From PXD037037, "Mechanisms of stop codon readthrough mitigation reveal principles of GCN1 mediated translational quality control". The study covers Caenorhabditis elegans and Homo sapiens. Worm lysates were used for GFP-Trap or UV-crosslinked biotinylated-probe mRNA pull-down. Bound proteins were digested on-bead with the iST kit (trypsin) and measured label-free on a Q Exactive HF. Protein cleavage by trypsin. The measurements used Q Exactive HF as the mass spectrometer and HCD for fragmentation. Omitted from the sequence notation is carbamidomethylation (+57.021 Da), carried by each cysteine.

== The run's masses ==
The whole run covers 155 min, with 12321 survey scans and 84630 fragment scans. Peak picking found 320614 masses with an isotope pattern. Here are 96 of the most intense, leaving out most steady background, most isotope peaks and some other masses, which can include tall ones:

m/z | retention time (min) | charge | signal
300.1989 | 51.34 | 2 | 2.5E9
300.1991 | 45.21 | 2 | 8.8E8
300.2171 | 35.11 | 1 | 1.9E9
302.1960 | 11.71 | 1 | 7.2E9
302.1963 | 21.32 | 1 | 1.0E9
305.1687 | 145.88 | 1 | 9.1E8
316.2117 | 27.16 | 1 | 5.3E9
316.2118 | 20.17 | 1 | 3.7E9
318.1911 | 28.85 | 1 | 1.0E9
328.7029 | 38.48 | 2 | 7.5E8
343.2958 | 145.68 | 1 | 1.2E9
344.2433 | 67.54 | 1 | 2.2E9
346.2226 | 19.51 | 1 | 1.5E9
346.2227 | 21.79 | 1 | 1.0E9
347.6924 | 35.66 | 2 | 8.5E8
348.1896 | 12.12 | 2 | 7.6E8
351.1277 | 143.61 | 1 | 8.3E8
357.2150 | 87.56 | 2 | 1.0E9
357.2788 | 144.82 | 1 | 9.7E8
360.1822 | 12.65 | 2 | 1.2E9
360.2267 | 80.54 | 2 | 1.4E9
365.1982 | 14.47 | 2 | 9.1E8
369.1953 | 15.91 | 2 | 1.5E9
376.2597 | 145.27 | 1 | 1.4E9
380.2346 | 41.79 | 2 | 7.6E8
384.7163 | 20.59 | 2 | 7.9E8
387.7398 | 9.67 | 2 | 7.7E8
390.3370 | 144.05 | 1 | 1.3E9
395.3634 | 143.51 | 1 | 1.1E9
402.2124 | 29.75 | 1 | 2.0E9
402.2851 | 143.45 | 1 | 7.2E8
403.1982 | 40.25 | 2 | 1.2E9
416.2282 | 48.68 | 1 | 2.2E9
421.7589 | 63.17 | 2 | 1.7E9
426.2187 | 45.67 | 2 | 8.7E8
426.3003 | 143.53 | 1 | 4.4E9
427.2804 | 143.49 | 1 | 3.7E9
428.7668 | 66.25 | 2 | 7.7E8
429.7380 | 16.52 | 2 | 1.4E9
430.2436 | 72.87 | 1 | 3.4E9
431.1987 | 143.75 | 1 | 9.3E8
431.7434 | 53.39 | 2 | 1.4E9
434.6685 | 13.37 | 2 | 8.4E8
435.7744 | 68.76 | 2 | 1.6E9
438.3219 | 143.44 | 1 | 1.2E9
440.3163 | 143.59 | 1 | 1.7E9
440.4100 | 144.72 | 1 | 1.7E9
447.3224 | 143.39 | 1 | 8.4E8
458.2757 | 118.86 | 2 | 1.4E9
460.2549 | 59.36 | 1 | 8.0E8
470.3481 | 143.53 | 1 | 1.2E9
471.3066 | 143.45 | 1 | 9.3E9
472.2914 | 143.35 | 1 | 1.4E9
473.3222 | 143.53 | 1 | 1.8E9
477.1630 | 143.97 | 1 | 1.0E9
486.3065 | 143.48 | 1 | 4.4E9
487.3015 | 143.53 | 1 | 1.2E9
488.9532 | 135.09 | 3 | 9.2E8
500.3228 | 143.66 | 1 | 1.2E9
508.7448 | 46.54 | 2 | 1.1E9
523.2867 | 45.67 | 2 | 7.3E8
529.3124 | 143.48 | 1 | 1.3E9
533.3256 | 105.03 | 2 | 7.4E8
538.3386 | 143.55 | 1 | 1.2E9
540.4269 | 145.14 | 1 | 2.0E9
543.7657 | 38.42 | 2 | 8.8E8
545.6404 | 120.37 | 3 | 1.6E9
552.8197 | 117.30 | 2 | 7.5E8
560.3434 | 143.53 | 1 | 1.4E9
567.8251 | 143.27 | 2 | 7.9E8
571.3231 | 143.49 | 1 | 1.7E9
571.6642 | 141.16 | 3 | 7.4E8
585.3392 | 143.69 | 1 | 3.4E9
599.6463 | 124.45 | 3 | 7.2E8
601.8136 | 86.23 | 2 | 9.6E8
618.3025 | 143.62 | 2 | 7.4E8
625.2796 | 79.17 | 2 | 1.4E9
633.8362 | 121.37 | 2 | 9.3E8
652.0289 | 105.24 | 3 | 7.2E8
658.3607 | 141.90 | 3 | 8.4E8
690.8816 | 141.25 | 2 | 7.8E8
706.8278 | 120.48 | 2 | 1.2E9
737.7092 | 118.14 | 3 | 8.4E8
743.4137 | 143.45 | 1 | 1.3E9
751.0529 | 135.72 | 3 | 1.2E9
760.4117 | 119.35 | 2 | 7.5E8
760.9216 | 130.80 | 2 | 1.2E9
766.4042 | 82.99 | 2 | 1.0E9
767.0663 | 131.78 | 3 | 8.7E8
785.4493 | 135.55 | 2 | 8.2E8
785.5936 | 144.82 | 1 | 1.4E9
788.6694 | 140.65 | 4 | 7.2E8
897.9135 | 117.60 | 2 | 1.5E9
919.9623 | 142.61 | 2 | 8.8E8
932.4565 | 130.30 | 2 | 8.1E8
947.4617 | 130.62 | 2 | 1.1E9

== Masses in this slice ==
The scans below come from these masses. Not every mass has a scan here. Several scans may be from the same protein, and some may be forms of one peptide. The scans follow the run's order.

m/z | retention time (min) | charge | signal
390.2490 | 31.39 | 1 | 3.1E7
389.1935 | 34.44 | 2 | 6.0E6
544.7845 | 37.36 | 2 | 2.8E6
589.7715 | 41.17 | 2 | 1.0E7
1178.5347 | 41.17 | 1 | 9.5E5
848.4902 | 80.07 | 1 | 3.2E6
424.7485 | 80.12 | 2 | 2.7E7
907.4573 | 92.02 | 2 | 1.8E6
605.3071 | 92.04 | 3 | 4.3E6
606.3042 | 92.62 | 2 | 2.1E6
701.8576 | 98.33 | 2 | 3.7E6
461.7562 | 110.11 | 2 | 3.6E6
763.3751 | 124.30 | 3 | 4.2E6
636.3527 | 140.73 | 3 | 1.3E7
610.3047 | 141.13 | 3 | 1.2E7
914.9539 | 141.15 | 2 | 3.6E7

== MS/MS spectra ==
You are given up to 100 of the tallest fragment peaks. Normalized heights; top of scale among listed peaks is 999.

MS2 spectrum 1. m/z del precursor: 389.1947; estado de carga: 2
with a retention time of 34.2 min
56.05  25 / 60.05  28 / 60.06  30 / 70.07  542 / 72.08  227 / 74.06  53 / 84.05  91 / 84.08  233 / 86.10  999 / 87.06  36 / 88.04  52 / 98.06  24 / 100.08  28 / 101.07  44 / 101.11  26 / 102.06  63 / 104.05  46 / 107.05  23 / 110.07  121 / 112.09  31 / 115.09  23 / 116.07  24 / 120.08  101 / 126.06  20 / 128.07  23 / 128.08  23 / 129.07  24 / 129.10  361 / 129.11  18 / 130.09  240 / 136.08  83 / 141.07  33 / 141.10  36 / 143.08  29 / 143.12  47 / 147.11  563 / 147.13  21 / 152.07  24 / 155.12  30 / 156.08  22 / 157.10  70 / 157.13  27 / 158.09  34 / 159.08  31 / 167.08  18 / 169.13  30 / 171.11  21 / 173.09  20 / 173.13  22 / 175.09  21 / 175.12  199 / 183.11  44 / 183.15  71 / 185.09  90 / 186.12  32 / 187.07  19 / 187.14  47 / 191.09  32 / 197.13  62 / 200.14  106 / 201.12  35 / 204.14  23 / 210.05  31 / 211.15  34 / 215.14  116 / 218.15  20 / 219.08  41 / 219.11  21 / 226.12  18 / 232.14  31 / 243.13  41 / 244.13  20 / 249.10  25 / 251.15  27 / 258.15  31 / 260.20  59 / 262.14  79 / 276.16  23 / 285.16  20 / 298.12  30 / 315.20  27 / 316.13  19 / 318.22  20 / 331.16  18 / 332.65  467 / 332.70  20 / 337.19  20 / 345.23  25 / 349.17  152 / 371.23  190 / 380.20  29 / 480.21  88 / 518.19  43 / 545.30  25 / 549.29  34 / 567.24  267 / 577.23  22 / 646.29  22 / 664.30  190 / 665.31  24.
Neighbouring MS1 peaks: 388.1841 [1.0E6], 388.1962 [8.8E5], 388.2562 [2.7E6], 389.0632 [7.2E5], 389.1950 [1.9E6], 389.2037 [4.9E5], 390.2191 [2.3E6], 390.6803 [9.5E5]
Interpreted peaks: {"147.11": "y1 +K", "262.14": "y2 +D", "349.17": "y3 +S", "480.21": "y4 +M", "567.24": "y5 +S", "664.30": "y6 +P", "332.65": "y6^2", "211.15": "b2 +LP", "129.10": "y1-18", "130.09": "y1-17", "244.13": "y2-18", "331.16": "y3-18", "646.29": "y6-18", "183.15": "a2", "157.10": "int(PS-28)", "167.08": "int(PS-18)", "185.09": "int(PS)", "191.09": "int(SM-28)", "219.08": "int(SM)", "298.12": "int(PSM-18)", "316.13": "int(PSM)", "518.19": "int(PSMSD)", "60.05": "imm. S", "70.07": "imm. P", "84.08": "imm. K-17", "86.10": "imm. L/I", "88.04": "imm. D", "101.11": "imm. K", "104.05": "imm. M"}
Possible sequences:
- LPSMSDK | almost certain, 99%
Source protein: CYtochrome P450 family (cyp-14a5, Q27531)

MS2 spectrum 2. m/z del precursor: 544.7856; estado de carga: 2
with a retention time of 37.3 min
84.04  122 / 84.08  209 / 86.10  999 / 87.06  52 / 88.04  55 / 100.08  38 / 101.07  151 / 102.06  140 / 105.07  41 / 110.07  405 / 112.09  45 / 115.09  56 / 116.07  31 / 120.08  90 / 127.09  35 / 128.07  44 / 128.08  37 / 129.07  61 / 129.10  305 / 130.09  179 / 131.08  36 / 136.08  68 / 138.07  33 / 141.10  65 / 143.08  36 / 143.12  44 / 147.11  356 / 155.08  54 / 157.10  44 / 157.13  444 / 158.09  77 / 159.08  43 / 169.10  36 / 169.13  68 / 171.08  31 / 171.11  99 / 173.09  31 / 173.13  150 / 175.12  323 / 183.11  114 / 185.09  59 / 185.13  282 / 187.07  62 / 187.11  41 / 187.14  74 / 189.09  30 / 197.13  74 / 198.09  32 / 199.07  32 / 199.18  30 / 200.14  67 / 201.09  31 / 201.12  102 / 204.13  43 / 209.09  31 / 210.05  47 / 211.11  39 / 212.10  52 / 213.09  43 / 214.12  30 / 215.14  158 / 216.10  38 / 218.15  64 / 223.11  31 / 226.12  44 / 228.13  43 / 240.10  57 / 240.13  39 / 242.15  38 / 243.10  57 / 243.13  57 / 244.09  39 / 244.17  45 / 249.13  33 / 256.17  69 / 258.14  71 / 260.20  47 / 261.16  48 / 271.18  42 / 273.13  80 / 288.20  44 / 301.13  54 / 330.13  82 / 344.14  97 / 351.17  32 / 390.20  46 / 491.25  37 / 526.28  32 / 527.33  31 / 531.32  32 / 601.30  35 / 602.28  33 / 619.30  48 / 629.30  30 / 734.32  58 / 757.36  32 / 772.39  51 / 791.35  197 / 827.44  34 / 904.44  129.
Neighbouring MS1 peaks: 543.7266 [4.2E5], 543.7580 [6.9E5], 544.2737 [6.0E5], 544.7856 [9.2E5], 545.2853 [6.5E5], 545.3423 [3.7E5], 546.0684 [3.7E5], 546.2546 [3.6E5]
Interpreted peaks: {"147.11": "y1 +K", "390.20": "y3 +NE", "491.25": "y4 +T", "619.30": "y5 +Q", "791.35": "y7 +GD", "904.44": "y8 +L", "185.13": "b2 +AL", "129.10": "y1-18", "130.09": "y1-17", "258.14": "y2-18", "601.30": "y5-18", "602.28": "y5-17", "157.13": "a2", "84.04": "imm. E-18", "84.08": "imm. K-17", "86.10": "imm. L/I", "87.06": "imm. N", "88.04": "imm. D", "101.07": "imm. Q", "102.06": "imm. E"}
Possible sequences:
- ALLGDQTNEK | almost certain, 99%
Source protein: Choline/carnitine acyltransferase domain-containing protein (CELE_T20B3.1, Q9XUN8)

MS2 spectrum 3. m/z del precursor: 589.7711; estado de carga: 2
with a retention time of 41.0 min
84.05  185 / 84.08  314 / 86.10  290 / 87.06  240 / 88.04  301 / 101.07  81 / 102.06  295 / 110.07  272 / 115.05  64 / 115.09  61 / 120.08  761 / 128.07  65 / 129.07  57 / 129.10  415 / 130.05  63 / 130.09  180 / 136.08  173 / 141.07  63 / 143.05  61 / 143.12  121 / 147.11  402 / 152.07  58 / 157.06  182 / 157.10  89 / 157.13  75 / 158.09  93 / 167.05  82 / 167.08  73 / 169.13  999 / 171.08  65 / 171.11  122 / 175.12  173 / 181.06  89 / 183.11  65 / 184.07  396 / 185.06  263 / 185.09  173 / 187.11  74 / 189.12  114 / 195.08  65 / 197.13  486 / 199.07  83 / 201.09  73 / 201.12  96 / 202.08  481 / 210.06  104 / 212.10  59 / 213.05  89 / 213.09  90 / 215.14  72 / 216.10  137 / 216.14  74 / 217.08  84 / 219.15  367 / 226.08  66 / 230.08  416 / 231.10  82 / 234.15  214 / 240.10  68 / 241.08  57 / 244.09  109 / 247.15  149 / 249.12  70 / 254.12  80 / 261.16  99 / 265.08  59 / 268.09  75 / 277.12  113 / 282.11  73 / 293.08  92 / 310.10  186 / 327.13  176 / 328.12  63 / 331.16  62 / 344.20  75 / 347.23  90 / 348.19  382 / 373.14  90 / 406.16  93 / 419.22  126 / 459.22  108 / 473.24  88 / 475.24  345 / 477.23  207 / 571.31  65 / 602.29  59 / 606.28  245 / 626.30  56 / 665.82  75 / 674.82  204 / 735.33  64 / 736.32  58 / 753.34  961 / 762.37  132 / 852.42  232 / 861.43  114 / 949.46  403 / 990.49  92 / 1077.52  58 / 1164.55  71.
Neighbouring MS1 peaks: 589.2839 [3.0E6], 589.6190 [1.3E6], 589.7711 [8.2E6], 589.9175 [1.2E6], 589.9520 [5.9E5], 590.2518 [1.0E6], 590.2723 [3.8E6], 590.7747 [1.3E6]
Interpreted peaks: {"147.11": "y1 +K", "234.15": "y2 +S", "348.19": "y3 +N", "477.23": "y4 +E", "606.28": "y5 +E", "753.34": "y6 +F", "852.42": "y7 +V", "949.46": "y8 +P", "475.24": "y8^2", "230.08": "b2 +ND", "327.13": "b3 +P", "129.10": "y1-18", "130.09": "y1-17", "216.14": "y2-18", "331.16": "y3-17", "459.22": "y4-18", "735.33": "y6-18", "736.32": "y6-17", "213.05": "b2-17", "310.10": "b3-17", "87.06": "a1", "202.08": "a2", "344.20": "int(PVF)", "373.14": "int(EEN)", "406.16": "int(FEE)", "473.24": "int(PVFE)", "602.29": "int(PVFEE)", "84.05": "imm. E-18", "84.08": "imm. K-17", "88.04": "imm. D", "102.06": "imm. E", "120.08": "imm. F"}
Possible sequences:
- NDPVFEENSK | almost certain, 99%
Source protein: CYtochrome P450 family (cyp-14a5, Q27531)

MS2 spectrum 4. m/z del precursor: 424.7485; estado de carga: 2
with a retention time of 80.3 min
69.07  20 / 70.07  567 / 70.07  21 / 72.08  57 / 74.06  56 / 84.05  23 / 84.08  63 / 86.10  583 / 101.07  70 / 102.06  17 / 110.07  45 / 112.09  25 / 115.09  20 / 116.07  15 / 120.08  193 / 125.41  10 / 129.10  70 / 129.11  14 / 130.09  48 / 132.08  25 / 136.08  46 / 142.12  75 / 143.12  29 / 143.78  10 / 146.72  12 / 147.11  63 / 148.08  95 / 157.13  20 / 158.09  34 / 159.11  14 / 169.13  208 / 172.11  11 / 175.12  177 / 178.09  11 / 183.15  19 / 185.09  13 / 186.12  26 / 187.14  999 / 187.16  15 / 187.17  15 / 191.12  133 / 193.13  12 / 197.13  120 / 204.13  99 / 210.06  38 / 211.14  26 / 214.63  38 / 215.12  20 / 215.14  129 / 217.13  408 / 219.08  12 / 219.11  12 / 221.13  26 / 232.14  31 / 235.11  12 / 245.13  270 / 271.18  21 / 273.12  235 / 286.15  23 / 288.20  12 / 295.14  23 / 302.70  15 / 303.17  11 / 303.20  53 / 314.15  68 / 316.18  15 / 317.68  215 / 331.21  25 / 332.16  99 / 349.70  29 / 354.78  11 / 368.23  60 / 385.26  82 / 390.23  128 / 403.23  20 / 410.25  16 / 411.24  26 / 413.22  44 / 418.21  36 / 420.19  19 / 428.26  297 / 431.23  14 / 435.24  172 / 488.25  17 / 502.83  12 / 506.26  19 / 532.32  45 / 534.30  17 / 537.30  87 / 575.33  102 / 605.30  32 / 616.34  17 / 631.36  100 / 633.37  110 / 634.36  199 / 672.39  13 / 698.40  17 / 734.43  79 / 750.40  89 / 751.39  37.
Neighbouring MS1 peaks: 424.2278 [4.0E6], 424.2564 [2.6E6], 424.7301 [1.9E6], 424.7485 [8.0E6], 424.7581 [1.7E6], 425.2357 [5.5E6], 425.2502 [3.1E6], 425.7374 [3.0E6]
Interpreted peaks: {"147.11": "y1 +K", "204.13": "y2 +G", "303.20": "y3 +V", "390.23": "y4 +S", "537.30": "y5 +F", "634.36": "y6 +P", "317.68": "y6^2", "215.14": "b2 +TI", "129.10": "y1-18", "130.09": "y1-17", "186.12": "y2-18", "616.34": "y6-18", "197.13": "b2-18", "74.06": "a1", "187.14": "a2", "183.15": "int(IP-28)", "211.14": "int(IP)", "217.13": "int(PF-28)", "245.13": "int(PF)", "314.15": "int(PFS-18)", "332.16": "int(PFS)", "431.23": "int(PFSV)", "70.07": "imm. P", "72.08": "imm. V", "84.08": "imm. K-17", "86.10": "imm. L/I", "120.08": "imm. F"}
Possible sequences:
- TIPFSVGK | almost certain, 99%
Source protein: CYtochrome P450 family (cyp-14a5, Q27531)

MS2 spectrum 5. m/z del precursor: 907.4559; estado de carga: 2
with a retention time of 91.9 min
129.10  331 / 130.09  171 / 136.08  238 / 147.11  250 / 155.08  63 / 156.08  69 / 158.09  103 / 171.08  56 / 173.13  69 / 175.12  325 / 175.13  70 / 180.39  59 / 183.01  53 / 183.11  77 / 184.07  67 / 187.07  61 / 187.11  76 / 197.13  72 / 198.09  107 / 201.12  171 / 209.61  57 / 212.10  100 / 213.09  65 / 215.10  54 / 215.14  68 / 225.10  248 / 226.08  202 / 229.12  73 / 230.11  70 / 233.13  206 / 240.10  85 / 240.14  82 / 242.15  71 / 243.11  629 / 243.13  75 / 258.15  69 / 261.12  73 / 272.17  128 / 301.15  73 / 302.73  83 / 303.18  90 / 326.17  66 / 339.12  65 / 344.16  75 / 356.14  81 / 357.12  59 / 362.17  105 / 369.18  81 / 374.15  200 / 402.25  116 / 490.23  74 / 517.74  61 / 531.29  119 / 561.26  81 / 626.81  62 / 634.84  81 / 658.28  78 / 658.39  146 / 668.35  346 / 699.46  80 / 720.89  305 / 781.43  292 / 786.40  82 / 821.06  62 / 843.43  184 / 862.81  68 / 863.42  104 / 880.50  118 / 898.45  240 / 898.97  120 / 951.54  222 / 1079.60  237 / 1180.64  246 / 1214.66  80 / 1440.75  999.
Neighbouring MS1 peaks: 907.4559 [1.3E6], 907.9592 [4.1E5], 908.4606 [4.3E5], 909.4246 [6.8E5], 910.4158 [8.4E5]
Interpreted peaks: {"175.12": "y1 +R", "303.18": "y2 +Q", "402.25": "y3 +V", "531.29": "y4 +E", "668.35": "y5 +H", "781.43": "y6 +I", "880.50": "y7 +V", "951.54": "y8 +A", "1079.60": "y9 +Q", "1180.64": "y10 +T", "1440.75": "y12 +PY", "720.89": "y12^2", "786.40": "y13^2 +M", "843.43": "y14^2 +N", "243.11": "b2 +QN", "374.15": "b3 +M", "158.09": "y1-17", "225.10": "b2-18", "226.08": "b2-17", "356.14": "b3-18", "357.12": "b3-17", "898.45": "precursor-18^2", "201.12": "int(EV-28)", "212.10": "int(TQ-18)", "229.12": "int(EV)", "230.11": "int(TQ)", "233.13": "int(PY-28)", "261.12": "int(PY)", "301.15": "int(TQA)", "362.17": "int(PYT)", "490.23": "int(PYTQ)", "136.08": "imm. Y"}
Possible sequences:
- QNMPYTQAVIHEVQR | almost certain, 99%
Source protein: CYtochrome P450 family (cyp-14a5, Q27531)

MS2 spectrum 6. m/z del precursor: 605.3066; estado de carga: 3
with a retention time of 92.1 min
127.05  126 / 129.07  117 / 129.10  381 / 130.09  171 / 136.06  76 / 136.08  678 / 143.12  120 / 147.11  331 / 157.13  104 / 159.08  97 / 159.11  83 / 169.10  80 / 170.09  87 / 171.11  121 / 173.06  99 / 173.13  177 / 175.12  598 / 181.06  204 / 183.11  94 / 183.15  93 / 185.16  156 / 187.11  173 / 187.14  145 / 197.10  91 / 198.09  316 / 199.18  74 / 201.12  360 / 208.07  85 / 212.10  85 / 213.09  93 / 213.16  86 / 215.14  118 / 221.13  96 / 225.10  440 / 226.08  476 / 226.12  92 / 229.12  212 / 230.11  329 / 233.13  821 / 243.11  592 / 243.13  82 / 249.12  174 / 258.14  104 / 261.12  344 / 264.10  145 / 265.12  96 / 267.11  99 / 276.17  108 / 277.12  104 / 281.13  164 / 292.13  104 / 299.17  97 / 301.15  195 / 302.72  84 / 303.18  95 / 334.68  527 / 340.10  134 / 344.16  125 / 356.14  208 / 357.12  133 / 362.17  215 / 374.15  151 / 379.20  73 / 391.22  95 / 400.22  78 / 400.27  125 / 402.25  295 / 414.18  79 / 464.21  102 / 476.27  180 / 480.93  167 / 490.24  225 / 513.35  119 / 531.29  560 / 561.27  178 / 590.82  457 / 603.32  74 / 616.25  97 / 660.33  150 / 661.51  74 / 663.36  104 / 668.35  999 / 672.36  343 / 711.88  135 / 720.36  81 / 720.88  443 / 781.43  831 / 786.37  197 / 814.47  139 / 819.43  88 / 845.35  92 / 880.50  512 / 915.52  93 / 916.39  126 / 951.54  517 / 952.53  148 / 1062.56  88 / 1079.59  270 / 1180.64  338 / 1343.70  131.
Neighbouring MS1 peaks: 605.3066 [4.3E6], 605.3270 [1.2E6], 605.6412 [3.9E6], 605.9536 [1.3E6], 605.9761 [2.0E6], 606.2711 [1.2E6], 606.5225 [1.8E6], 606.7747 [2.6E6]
The same neutral mass as scan 5, at another charge and at about the same time. Recurring here: scan 5's y4, y5, y6, y7, y8, y9, y10 and y12^2.
Interpreted peaks: {"175.12": "y1 +R", "303.18": "y2 +Q", "402.25": "y3 +V", "531.29": "y4 +E", "668.35": "y5 +H", "334.68": "y5^2", "781.43": "y6 +I", "391.22": "y6^2", "880.50": "y7 +V", "951.54": "y8 +A", "476.27": "y8^2", "1079.59": "y9 +Q", "1180.64": "y10 +T", "590.82": "y10^2", "1343.70": "y11 +Y", "672.36": "y11^2", "720.88": "y12^2 +P", "480.93": "y12^3", "243.11": "b2 +QN", "374.15": "b3 +M", "1062.56": "y9-17", "663.36": "y11-18^2", "711.88": "y12-18^2", "225.10": "b2-18", "226.08": "b2-17", "356.14": "b3-18", "357.12": "b3-17", "616.25": "b5-18", "845.35": "b7-18", "916.39": "b8-18", "143.12": "int(AV-28)", "171.11": "int(AV)", "185.16": "int(VI-28)", "201.12": "int(EV-28)", "212.10": "int(TQ-18)", "213.16": "int(VI)", "229.12": "int(EV)", "230.11": "int(TQ)", "233.13": "int(PY-28)", "261.12": "int(PY)", "265.12": "int(YT)", "267.11": "int(HE)", "299.17": "int(QAV)", "301.15": "int(TQA)", "344.16": "int(PYT-18)", "362.17": "int(PYT)", "464.21": "int(YTQA)", "561.27": "int(PYTQA)", "660.33": "int(PYTQAV)", "136.08": "imm. Y"}
Possible sequences:
- QNMPYTQAVIHEVQR | almost certain, 99%
Source protein: CYtochrome P450 family (cyp-14a5, Q27531)

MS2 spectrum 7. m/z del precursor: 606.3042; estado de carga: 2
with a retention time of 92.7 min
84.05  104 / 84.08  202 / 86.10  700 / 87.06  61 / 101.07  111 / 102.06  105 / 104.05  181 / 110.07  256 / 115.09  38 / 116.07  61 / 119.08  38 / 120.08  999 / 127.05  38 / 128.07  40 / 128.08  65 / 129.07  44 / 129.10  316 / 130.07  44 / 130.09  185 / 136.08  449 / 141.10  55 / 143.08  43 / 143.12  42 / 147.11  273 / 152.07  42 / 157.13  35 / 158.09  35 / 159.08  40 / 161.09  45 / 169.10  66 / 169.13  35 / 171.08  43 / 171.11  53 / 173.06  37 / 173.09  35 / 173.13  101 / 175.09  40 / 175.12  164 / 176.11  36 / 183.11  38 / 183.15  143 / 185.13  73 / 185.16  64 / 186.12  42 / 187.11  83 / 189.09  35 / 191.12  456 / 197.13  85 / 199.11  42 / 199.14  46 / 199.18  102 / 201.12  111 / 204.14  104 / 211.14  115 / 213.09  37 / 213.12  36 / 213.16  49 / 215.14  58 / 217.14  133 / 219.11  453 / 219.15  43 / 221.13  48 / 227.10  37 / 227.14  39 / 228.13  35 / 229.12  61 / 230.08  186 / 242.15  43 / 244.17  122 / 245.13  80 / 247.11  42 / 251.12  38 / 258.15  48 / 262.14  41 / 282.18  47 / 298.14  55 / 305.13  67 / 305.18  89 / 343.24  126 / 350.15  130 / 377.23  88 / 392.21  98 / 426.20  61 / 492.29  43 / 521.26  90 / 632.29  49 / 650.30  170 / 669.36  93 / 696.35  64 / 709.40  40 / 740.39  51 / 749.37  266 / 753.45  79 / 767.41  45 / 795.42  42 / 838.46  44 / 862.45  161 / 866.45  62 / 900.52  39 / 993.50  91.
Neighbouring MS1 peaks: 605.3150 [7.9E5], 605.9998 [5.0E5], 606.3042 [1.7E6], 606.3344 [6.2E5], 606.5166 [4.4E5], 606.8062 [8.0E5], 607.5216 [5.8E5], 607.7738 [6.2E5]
Interpreted peaks: {"147.11": "y1 +K", "204.14": "y2 +G", "305.18": "y3 +T", "392.21": "y4 +S", "521.26": "y5 +E", "650.30": "y6 +E", "749.37": "y7 +V", "862.45": "y8 +L", "993.50": "y9 +M", "219.11": "b2 +AF", "350.15": "b3 +M", "129.10": "y1-18", "130.09": "y1-17", "186.12": "y2-18", "187.11": "y2-17", "632.29": "y6-18", "191.12": "a2", "159.08": "int(TG)", "161.09": "int(ST-28)", "171.08": "int(ST-18)", "185.16": "int(LV-28)", "189.09": "int(ST)", "201.12": "int(VE-28)", "213.16": "int(LV)", "217.14": "int(ML-28)", "229.12": "int(VE)", "245.13": "int(ML)", "84.05": "imm. E-18", "84.08": "imm. K-17", "86.10": "imm. L/I", "102.06": "imm. E", "104.05": "imm. M", "120.08": "imm. F"}
Possible sequences:
- AFMLVEESTGK | almost certain, 99%
Source protein: MOSC domain-containing protein (CELE_F22B8.7, O45394)

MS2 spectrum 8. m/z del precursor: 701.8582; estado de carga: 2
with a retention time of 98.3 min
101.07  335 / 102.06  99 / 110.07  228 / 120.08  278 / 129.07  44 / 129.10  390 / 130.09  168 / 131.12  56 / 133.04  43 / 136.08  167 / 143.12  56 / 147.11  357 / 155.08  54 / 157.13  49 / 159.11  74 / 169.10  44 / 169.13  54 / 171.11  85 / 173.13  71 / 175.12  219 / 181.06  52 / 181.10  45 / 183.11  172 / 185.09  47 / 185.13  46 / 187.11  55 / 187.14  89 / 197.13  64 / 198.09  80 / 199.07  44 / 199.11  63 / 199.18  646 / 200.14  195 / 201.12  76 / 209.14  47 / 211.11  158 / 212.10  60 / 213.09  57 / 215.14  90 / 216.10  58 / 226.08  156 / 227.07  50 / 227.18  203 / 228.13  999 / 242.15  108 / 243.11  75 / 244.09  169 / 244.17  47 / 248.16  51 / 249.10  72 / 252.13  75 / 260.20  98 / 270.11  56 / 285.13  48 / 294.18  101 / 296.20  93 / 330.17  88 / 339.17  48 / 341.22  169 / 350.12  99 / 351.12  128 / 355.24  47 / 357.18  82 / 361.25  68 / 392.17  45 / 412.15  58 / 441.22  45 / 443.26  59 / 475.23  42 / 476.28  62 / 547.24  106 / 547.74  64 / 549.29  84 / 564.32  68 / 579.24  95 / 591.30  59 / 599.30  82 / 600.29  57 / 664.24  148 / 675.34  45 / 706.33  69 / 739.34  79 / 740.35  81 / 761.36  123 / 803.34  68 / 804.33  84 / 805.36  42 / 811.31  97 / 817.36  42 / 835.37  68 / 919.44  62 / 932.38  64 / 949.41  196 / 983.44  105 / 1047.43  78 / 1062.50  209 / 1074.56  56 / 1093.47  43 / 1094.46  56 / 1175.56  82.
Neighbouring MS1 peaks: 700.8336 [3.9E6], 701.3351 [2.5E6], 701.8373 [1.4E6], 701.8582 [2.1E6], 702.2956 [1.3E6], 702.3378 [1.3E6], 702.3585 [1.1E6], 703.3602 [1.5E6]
Interpreted peaks: {"147.11": "y1 +K", "260.20": "y2 +I", "361.25": "y3 +T", "476.28": "y4 +D", "591.30": "y5 +D", "706.33": "y6 +D", "835.37": "y7 +E", "949.41": "y8 +N", "1062.50": "y9 +L", "228.13": "b2 +LN", "341.22": "b3 +I", "129.10": "y1-18", "130.09": "y1-17", "817.36": "y7-18", "932.38": "y8-17", "211.11": "b2-17", "200.14": "a2", "330.17": "int(DTI)", "339.17": "int(LNE-18)", "357.18": "int(LNE)", "102.06": "imm. E"}
Possible sequences:
- LNILNEDDDTIK | almost certain, 99%
Source protein: Choline/carnitine acyltransferase domain-containing protein (CELE_T20B3.1, Q9XUN8)

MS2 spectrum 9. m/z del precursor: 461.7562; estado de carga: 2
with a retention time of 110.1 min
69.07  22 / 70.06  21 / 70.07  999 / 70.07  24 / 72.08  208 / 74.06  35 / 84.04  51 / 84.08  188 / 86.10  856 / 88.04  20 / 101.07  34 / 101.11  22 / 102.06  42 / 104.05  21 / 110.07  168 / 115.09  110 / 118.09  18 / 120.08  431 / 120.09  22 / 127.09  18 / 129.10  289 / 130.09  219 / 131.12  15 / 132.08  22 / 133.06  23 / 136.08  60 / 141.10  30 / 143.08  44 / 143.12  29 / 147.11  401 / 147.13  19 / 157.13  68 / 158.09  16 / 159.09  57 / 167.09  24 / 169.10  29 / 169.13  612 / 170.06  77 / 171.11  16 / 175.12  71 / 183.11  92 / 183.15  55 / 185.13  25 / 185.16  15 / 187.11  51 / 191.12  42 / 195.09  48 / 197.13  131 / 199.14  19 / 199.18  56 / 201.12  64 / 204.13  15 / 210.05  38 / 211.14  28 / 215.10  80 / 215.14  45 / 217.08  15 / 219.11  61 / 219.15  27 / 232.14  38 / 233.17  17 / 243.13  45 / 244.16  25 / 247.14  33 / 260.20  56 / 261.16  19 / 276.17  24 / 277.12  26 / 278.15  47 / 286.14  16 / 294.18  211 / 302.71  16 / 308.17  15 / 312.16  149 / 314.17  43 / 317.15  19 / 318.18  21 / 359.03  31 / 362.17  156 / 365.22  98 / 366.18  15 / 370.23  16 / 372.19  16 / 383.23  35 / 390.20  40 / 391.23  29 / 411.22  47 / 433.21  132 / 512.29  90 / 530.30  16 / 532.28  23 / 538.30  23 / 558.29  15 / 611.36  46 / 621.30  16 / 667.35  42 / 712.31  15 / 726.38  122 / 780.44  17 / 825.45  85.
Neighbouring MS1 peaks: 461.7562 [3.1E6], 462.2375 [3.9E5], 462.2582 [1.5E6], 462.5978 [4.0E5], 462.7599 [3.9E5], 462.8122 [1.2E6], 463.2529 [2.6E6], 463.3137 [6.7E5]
Interpreted peaks: {"147.11": "y1 +K", "294.18": "y2 +F", "365.22": "y3 +A", "512.29": "y4 +F", "611.36": "y5 +V", "726.38": "y6 +D", "825.45": "y7 +V", "197.13": "b2 +PV", "312.16": "b3 +D", "411.22": "b4 +V", "558.29": "b5 +F", "129.10": "y1-18", "130.09": "y1-17", "276.17": "y2-18", "169.13": "a2", "383.23": "a4", "530.30": "a5", "187.11": "int(VD-28)", "191.12": "int(FA-28)", "215.10": "int(VD)", "219.11": "int(FA)", "219.15": "int(VF-28)", "247.14": "int(VF)", "314.17": "int(VDV)", "318.18": "int(VFA)", "362.17": "int(DVF)", "433.21": "int(DVFA)", "70.07": "imm. P", "72.08": "imm. V", "84.08": "imm. K-17", "88.04": "imm. D", "101.11": "imm. K", "120.08": "imm. F"}
Possible sequences:
- PVDVFAFK | almost certain, 99%
Source protein: a variant or close relative of MOSC domain-containing protein (CELE_F22B8.7, O45394)

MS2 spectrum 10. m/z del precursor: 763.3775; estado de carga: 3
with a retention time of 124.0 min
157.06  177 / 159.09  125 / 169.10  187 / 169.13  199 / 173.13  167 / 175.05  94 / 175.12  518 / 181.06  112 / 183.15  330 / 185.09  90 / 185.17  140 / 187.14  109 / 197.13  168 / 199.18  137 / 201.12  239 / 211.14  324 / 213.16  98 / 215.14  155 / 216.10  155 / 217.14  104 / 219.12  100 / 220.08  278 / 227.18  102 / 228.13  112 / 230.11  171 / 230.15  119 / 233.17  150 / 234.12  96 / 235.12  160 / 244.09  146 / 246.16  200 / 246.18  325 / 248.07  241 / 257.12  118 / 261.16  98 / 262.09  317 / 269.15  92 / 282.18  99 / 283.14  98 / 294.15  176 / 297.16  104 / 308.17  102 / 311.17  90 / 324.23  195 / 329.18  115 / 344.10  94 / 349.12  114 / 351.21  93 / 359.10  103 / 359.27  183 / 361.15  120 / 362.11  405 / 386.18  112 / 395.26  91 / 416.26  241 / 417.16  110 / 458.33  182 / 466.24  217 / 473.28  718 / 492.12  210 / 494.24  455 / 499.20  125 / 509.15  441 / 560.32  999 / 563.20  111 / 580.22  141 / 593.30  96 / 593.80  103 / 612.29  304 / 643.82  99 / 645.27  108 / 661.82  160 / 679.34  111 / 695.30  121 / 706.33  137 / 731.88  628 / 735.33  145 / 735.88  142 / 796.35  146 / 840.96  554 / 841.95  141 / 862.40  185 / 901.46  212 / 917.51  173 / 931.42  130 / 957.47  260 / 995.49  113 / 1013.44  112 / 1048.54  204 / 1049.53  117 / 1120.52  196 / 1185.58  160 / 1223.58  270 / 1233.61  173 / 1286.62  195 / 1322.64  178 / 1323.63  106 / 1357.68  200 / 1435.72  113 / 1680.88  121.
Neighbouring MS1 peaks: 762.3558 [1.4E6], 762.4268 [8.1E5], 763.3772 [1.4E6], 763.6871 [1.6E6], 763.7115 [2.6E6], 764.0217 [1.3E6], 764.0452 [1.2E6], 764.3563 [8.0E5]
Interpreted peaks: {"246.18": "y2 +VK", "359.27": "y3 +L", "458.33": "y4 +V", "917.51": "y8", "1048.54": "y9 +M", "1185.58": "y10 +H", "593.30": "y10^2", "1286.62": "y11 +T", "643.82": "y11^2", "1357.68": "y12 +A", "679.34": "y12^2", "735.88": "y13^2 +L", "1680.88": "y15 +PI", "840.96": "y15^2", "248.07": "b2 +CS", "362.11": "b3 +N", "509.15": "b4 +M(ox)", "931.42": "b8", "344.10": "b3-18", "492.12": "b4-17", "1223.58": "b11-17", "612.29": "b11-17^2", "220.08": "a2", "324.23": "int(PIL)", "349.12": "int(SNM(ox))", "361.15": "int(NM(ox)V)", "395.26": "int(PILA)", "593.80": "y10^2+i"}
Possible sequences:
- CSNM(ox)VPILATHMNTEDVLVK | almost certain, 99%
Source protein: CYtochrome P450 family (cyp-14a5, Q27531)

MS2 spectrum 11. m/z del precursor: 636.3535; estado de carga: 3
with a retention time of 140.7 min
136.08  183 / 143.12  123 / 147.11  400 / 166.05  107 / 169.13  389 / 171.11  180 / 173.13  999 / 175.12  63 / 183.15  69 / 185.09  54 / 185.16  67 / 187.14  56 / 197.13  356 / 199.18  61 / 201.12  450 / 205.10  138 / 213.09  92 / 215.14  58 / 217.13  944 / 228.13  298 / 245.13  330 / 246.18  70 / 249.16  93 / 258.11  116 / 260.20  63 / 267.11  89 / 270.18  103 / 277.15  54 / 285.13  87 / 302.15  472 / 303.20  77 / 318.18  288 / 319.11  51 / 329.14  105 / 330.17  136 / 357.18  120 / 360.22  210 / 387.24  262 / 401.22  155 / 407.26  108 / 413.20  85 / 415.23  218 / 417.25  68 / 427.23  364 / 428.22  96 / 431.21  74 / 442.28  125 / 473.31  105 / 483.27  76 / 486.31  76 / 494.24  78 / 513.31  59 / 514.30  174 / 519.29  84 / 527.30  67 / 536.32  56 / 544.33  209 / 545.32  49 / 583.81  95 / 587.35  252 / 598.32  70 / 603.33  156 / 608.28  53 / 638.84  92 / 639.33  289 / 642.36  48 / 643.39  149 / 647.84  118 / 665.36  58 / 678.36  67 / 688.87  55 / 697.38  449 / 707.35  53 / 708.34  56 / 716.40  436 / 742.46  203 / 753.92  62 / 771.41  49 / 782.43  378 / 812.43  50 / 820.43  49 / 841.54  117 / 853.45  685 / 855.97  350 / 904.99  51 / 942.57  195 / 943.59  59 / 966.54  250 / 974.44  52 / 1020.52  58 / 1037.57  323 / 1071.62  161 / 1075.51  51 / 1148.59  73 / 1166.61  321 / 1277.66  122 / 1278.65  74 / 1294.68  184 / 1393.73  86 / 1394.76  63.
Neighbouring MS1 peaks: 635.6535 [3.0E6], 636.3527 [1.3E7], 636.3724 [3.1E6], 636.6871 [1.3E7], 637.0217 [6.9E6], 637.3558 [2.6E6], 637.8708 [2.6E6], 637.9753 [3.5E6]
Interpreted peaks: {"147.11": "y1 +K", "246.18": "y2 +V", "303.20": "y3 +G", "360.22": "y4 +G", "473.31": "y5 +L", "587.35": "y6 +N", "716.40": "y7 +E", "853.45": "y8 +H", "427.23": "y8^2", "966.54": "y9 +I", "1037.57": "y10 +A", "519.29": "y10^2", "1166.61": "y11 +E", "583.81": "y11^2", "1294.68": "y12 +Q", "647.84": "y12^2", "697.38": "y13^2 +V", "753.92": "y14^2 +I", "782.43": "y15^2 +G", "855.97": "y16^2 +F", "603.33": "y17^3 +P", "197.13": "b2 +VP", "401.22": "b4 +FG", "514.30": "b5 +I", "638.84": "y12-18^2", "639.33": "y12-17^2", "688.87": "y13-17^2", "169.13": "a2", "486.31": "a5", "143.12": "int(GI-28)", "171.11": "int(GI)", "205.10": "int(FG)", "217.13": "int(PF-28)", "228.13": "int(VQ)", "245.13": "int(PF)", "258.11": "int(QE)", "270.18": "int(GIV)", "302.15": "int(PFG)", "318.18": "int(FGI)", "329.14": "int(QEA)", "357.18": "int(VQE)", "415.23": "int(PFGI)", "417.25": "int(FGIV)", "642.36": "int(PFGIVQ)"}
Possible sequences:
- VPFGIVQEAIHENLGGVK | almost certain, 99%
Source protein: Probable peptidyl-glycine alpha-amidating monooxygenase pamn-1 (pamn-1, P83388)

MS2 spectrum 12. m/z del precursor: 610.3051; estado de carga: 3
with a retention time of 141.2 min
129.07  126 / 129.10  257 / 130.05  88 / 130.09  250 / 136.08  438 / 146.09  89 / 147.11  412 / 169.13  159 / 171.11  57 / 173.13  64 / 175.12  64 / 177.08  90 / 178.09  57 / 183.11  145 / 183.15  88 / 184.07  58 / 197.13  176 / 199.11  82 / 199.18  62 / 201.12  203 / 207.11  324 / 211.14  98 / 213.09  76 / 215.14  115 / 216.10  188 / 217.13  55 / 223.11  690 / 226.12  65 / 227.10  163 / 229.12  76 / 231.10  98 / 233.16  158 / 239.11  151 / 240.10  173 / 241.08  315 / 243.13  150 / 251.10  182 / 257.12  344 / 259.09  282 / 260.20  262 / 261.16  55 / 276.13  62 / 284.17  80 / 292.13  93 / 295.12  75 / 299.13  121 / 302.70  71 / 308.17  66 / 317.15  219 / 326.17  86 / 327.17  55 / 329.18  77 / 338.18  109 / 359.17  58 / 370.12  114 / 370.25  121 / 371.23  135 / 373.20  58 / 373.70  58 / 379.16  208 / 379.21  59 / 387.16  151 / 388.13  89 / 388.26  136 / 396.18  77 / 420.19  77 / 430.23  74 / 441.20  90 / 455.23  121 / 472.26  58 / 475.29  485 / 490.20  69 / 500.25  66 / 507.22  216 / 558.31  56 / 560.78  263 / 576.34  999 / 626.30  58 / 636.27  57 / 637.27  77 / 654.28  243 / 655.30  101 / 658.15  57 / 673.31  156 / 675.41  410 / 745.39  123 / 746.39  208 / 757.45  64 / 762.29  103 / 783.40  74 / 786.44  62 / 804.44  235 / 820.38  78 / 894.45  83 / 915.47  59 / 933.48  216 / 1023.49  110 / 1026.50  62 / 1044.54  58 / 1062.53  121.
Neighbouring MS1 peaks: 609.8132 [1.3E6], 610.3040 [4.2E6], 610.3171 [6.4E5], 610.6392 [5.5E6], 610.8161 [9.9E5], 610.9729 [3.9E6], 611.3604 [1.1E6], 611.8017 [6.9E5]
Interpreted peaks: {"147.11": "y1 +K", "260.20": "y2 +L", "388.26": "y3 +Q", "475.29": "y4 +S", "576.34": "y5 +T", "675.41": "y6 +V", "804.44": "y7 +E", "933.48": "y8 +E", "1062.53": "y9 +E", "251.10": "b2 +SY", "379.16": "b3 +Q", "507.22": "b4 +Q", "654.28": "b5 +F", "129.10": "y1-18", "130.09": "y1-17", "370.25": "y3-18", "371.23": "y3-17", "786.44": "y7-18", "915.47": "y8-18", "1044.54": "y9-18", "490.20": "b4-17", "636.27": "b5-18", "637.27": "b5-17", "223.11": "a2", "626.30": "a5", "173.13": "int(VT-28)", "183.11": "int(VT-18)", "201.12": "int(VT)", "215.14": "int(IE-28)", "216.10": "int(SQ)", "229.12": "int(EV)", "231.10": "int(EE-28)", "233.16": "int(FI-28)", "241.08": "int(EE-18)", "243.13": "int(IE)", "257.12": "int(QQ)", "259.09": "int(EE)", "261.16": "int(FI)", "276.13": "int(QF)", "292.13": "int(YQ)", "299.13": "int(TSQ-18)", "317.15": "int(TSQ)", "329.18": "int(SQL)", "370.12": "int(EEE-18)", "388.13": "int(EEE)", "420.19": "int(YQQ)", "430.23": "int(TSQL)", "136.08": "imm. Y"}
Possible sequences:
- SYQQFIEEEVTSQLK | almost certain, 99%
Source protein: CYtochrome P450 family (cyp-14a5, Q27531)

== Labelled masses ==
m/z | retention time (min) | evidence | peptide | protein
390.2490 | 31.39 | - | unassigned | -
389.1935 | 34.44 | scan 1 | LPSMSDK | cyp-14a5
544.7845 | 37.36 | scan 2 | ALLGDQTNEK | Choline/carnitine acyltransferase domain-containing protein (Q9XUN8)
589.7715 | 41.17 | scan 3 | NDPVFEENSK | cyp-14a5
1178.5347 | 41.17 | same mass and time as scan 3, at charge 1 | NDPVFEENSK | cyp-14a5
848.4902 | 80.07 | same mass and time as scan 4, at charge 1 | TIPFSVGK | cyp-14a5
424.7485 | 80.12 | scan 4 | TIPFSVGK | cyp-14a5
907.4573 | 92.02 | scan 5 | QNMPYTQAVIHEVQR | cyp-14a5
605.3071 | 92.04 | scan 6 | QNMPYTQAVIHEVQR | cyp-14a5
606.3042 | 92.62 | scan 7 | AFMLVEESTGK | MOSC domain-containing protein (O45394)
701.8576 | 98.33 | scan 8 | LNILNEDDDTIK | Choline/carnitine acyltransferase domain-containing protein (Q9XUN8)
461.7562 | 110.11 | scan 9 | PVDVFAFK | a variant or close relative of MOSC domain-containing protein (O45394)
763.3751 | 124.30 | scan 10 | CSNM(ox)VPILATHMNTEDVLVK | cyp-14a5
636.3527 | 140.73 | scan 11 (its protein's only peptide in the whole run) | VPFGIVQEAIHENLGGVK | pamn-1 (rests on one peptide)
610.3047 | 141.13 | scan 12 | SYQQFIEEEVTSQLK | cyp-14a5
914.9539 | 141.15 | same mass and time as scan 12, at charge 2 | SYQQFIEEEVTSQLK | cyp-14a5

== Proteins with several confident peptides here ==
- Scans 1, 3, 4, 5, 6, 10 and 12: 6 peptides of CYtochrome P450 family (cyp-14a5, Q27531). These scans cover residues 242-256, 337-378, 398-407 and 429-436 of its 492 residues.
- Scans 2 and 8: 2 peptides of Choline/carnitine acyltransferase domain-containing protein (CELE_T20B3.1, Q9XUN8). These scans cover residues 189-200 and 452-461 of its 608 residues.
- Scans 7 and 9: 2 peptides of MOSC domain-containing protein (CELE_F22B8.7, O45394) or of its close relatives.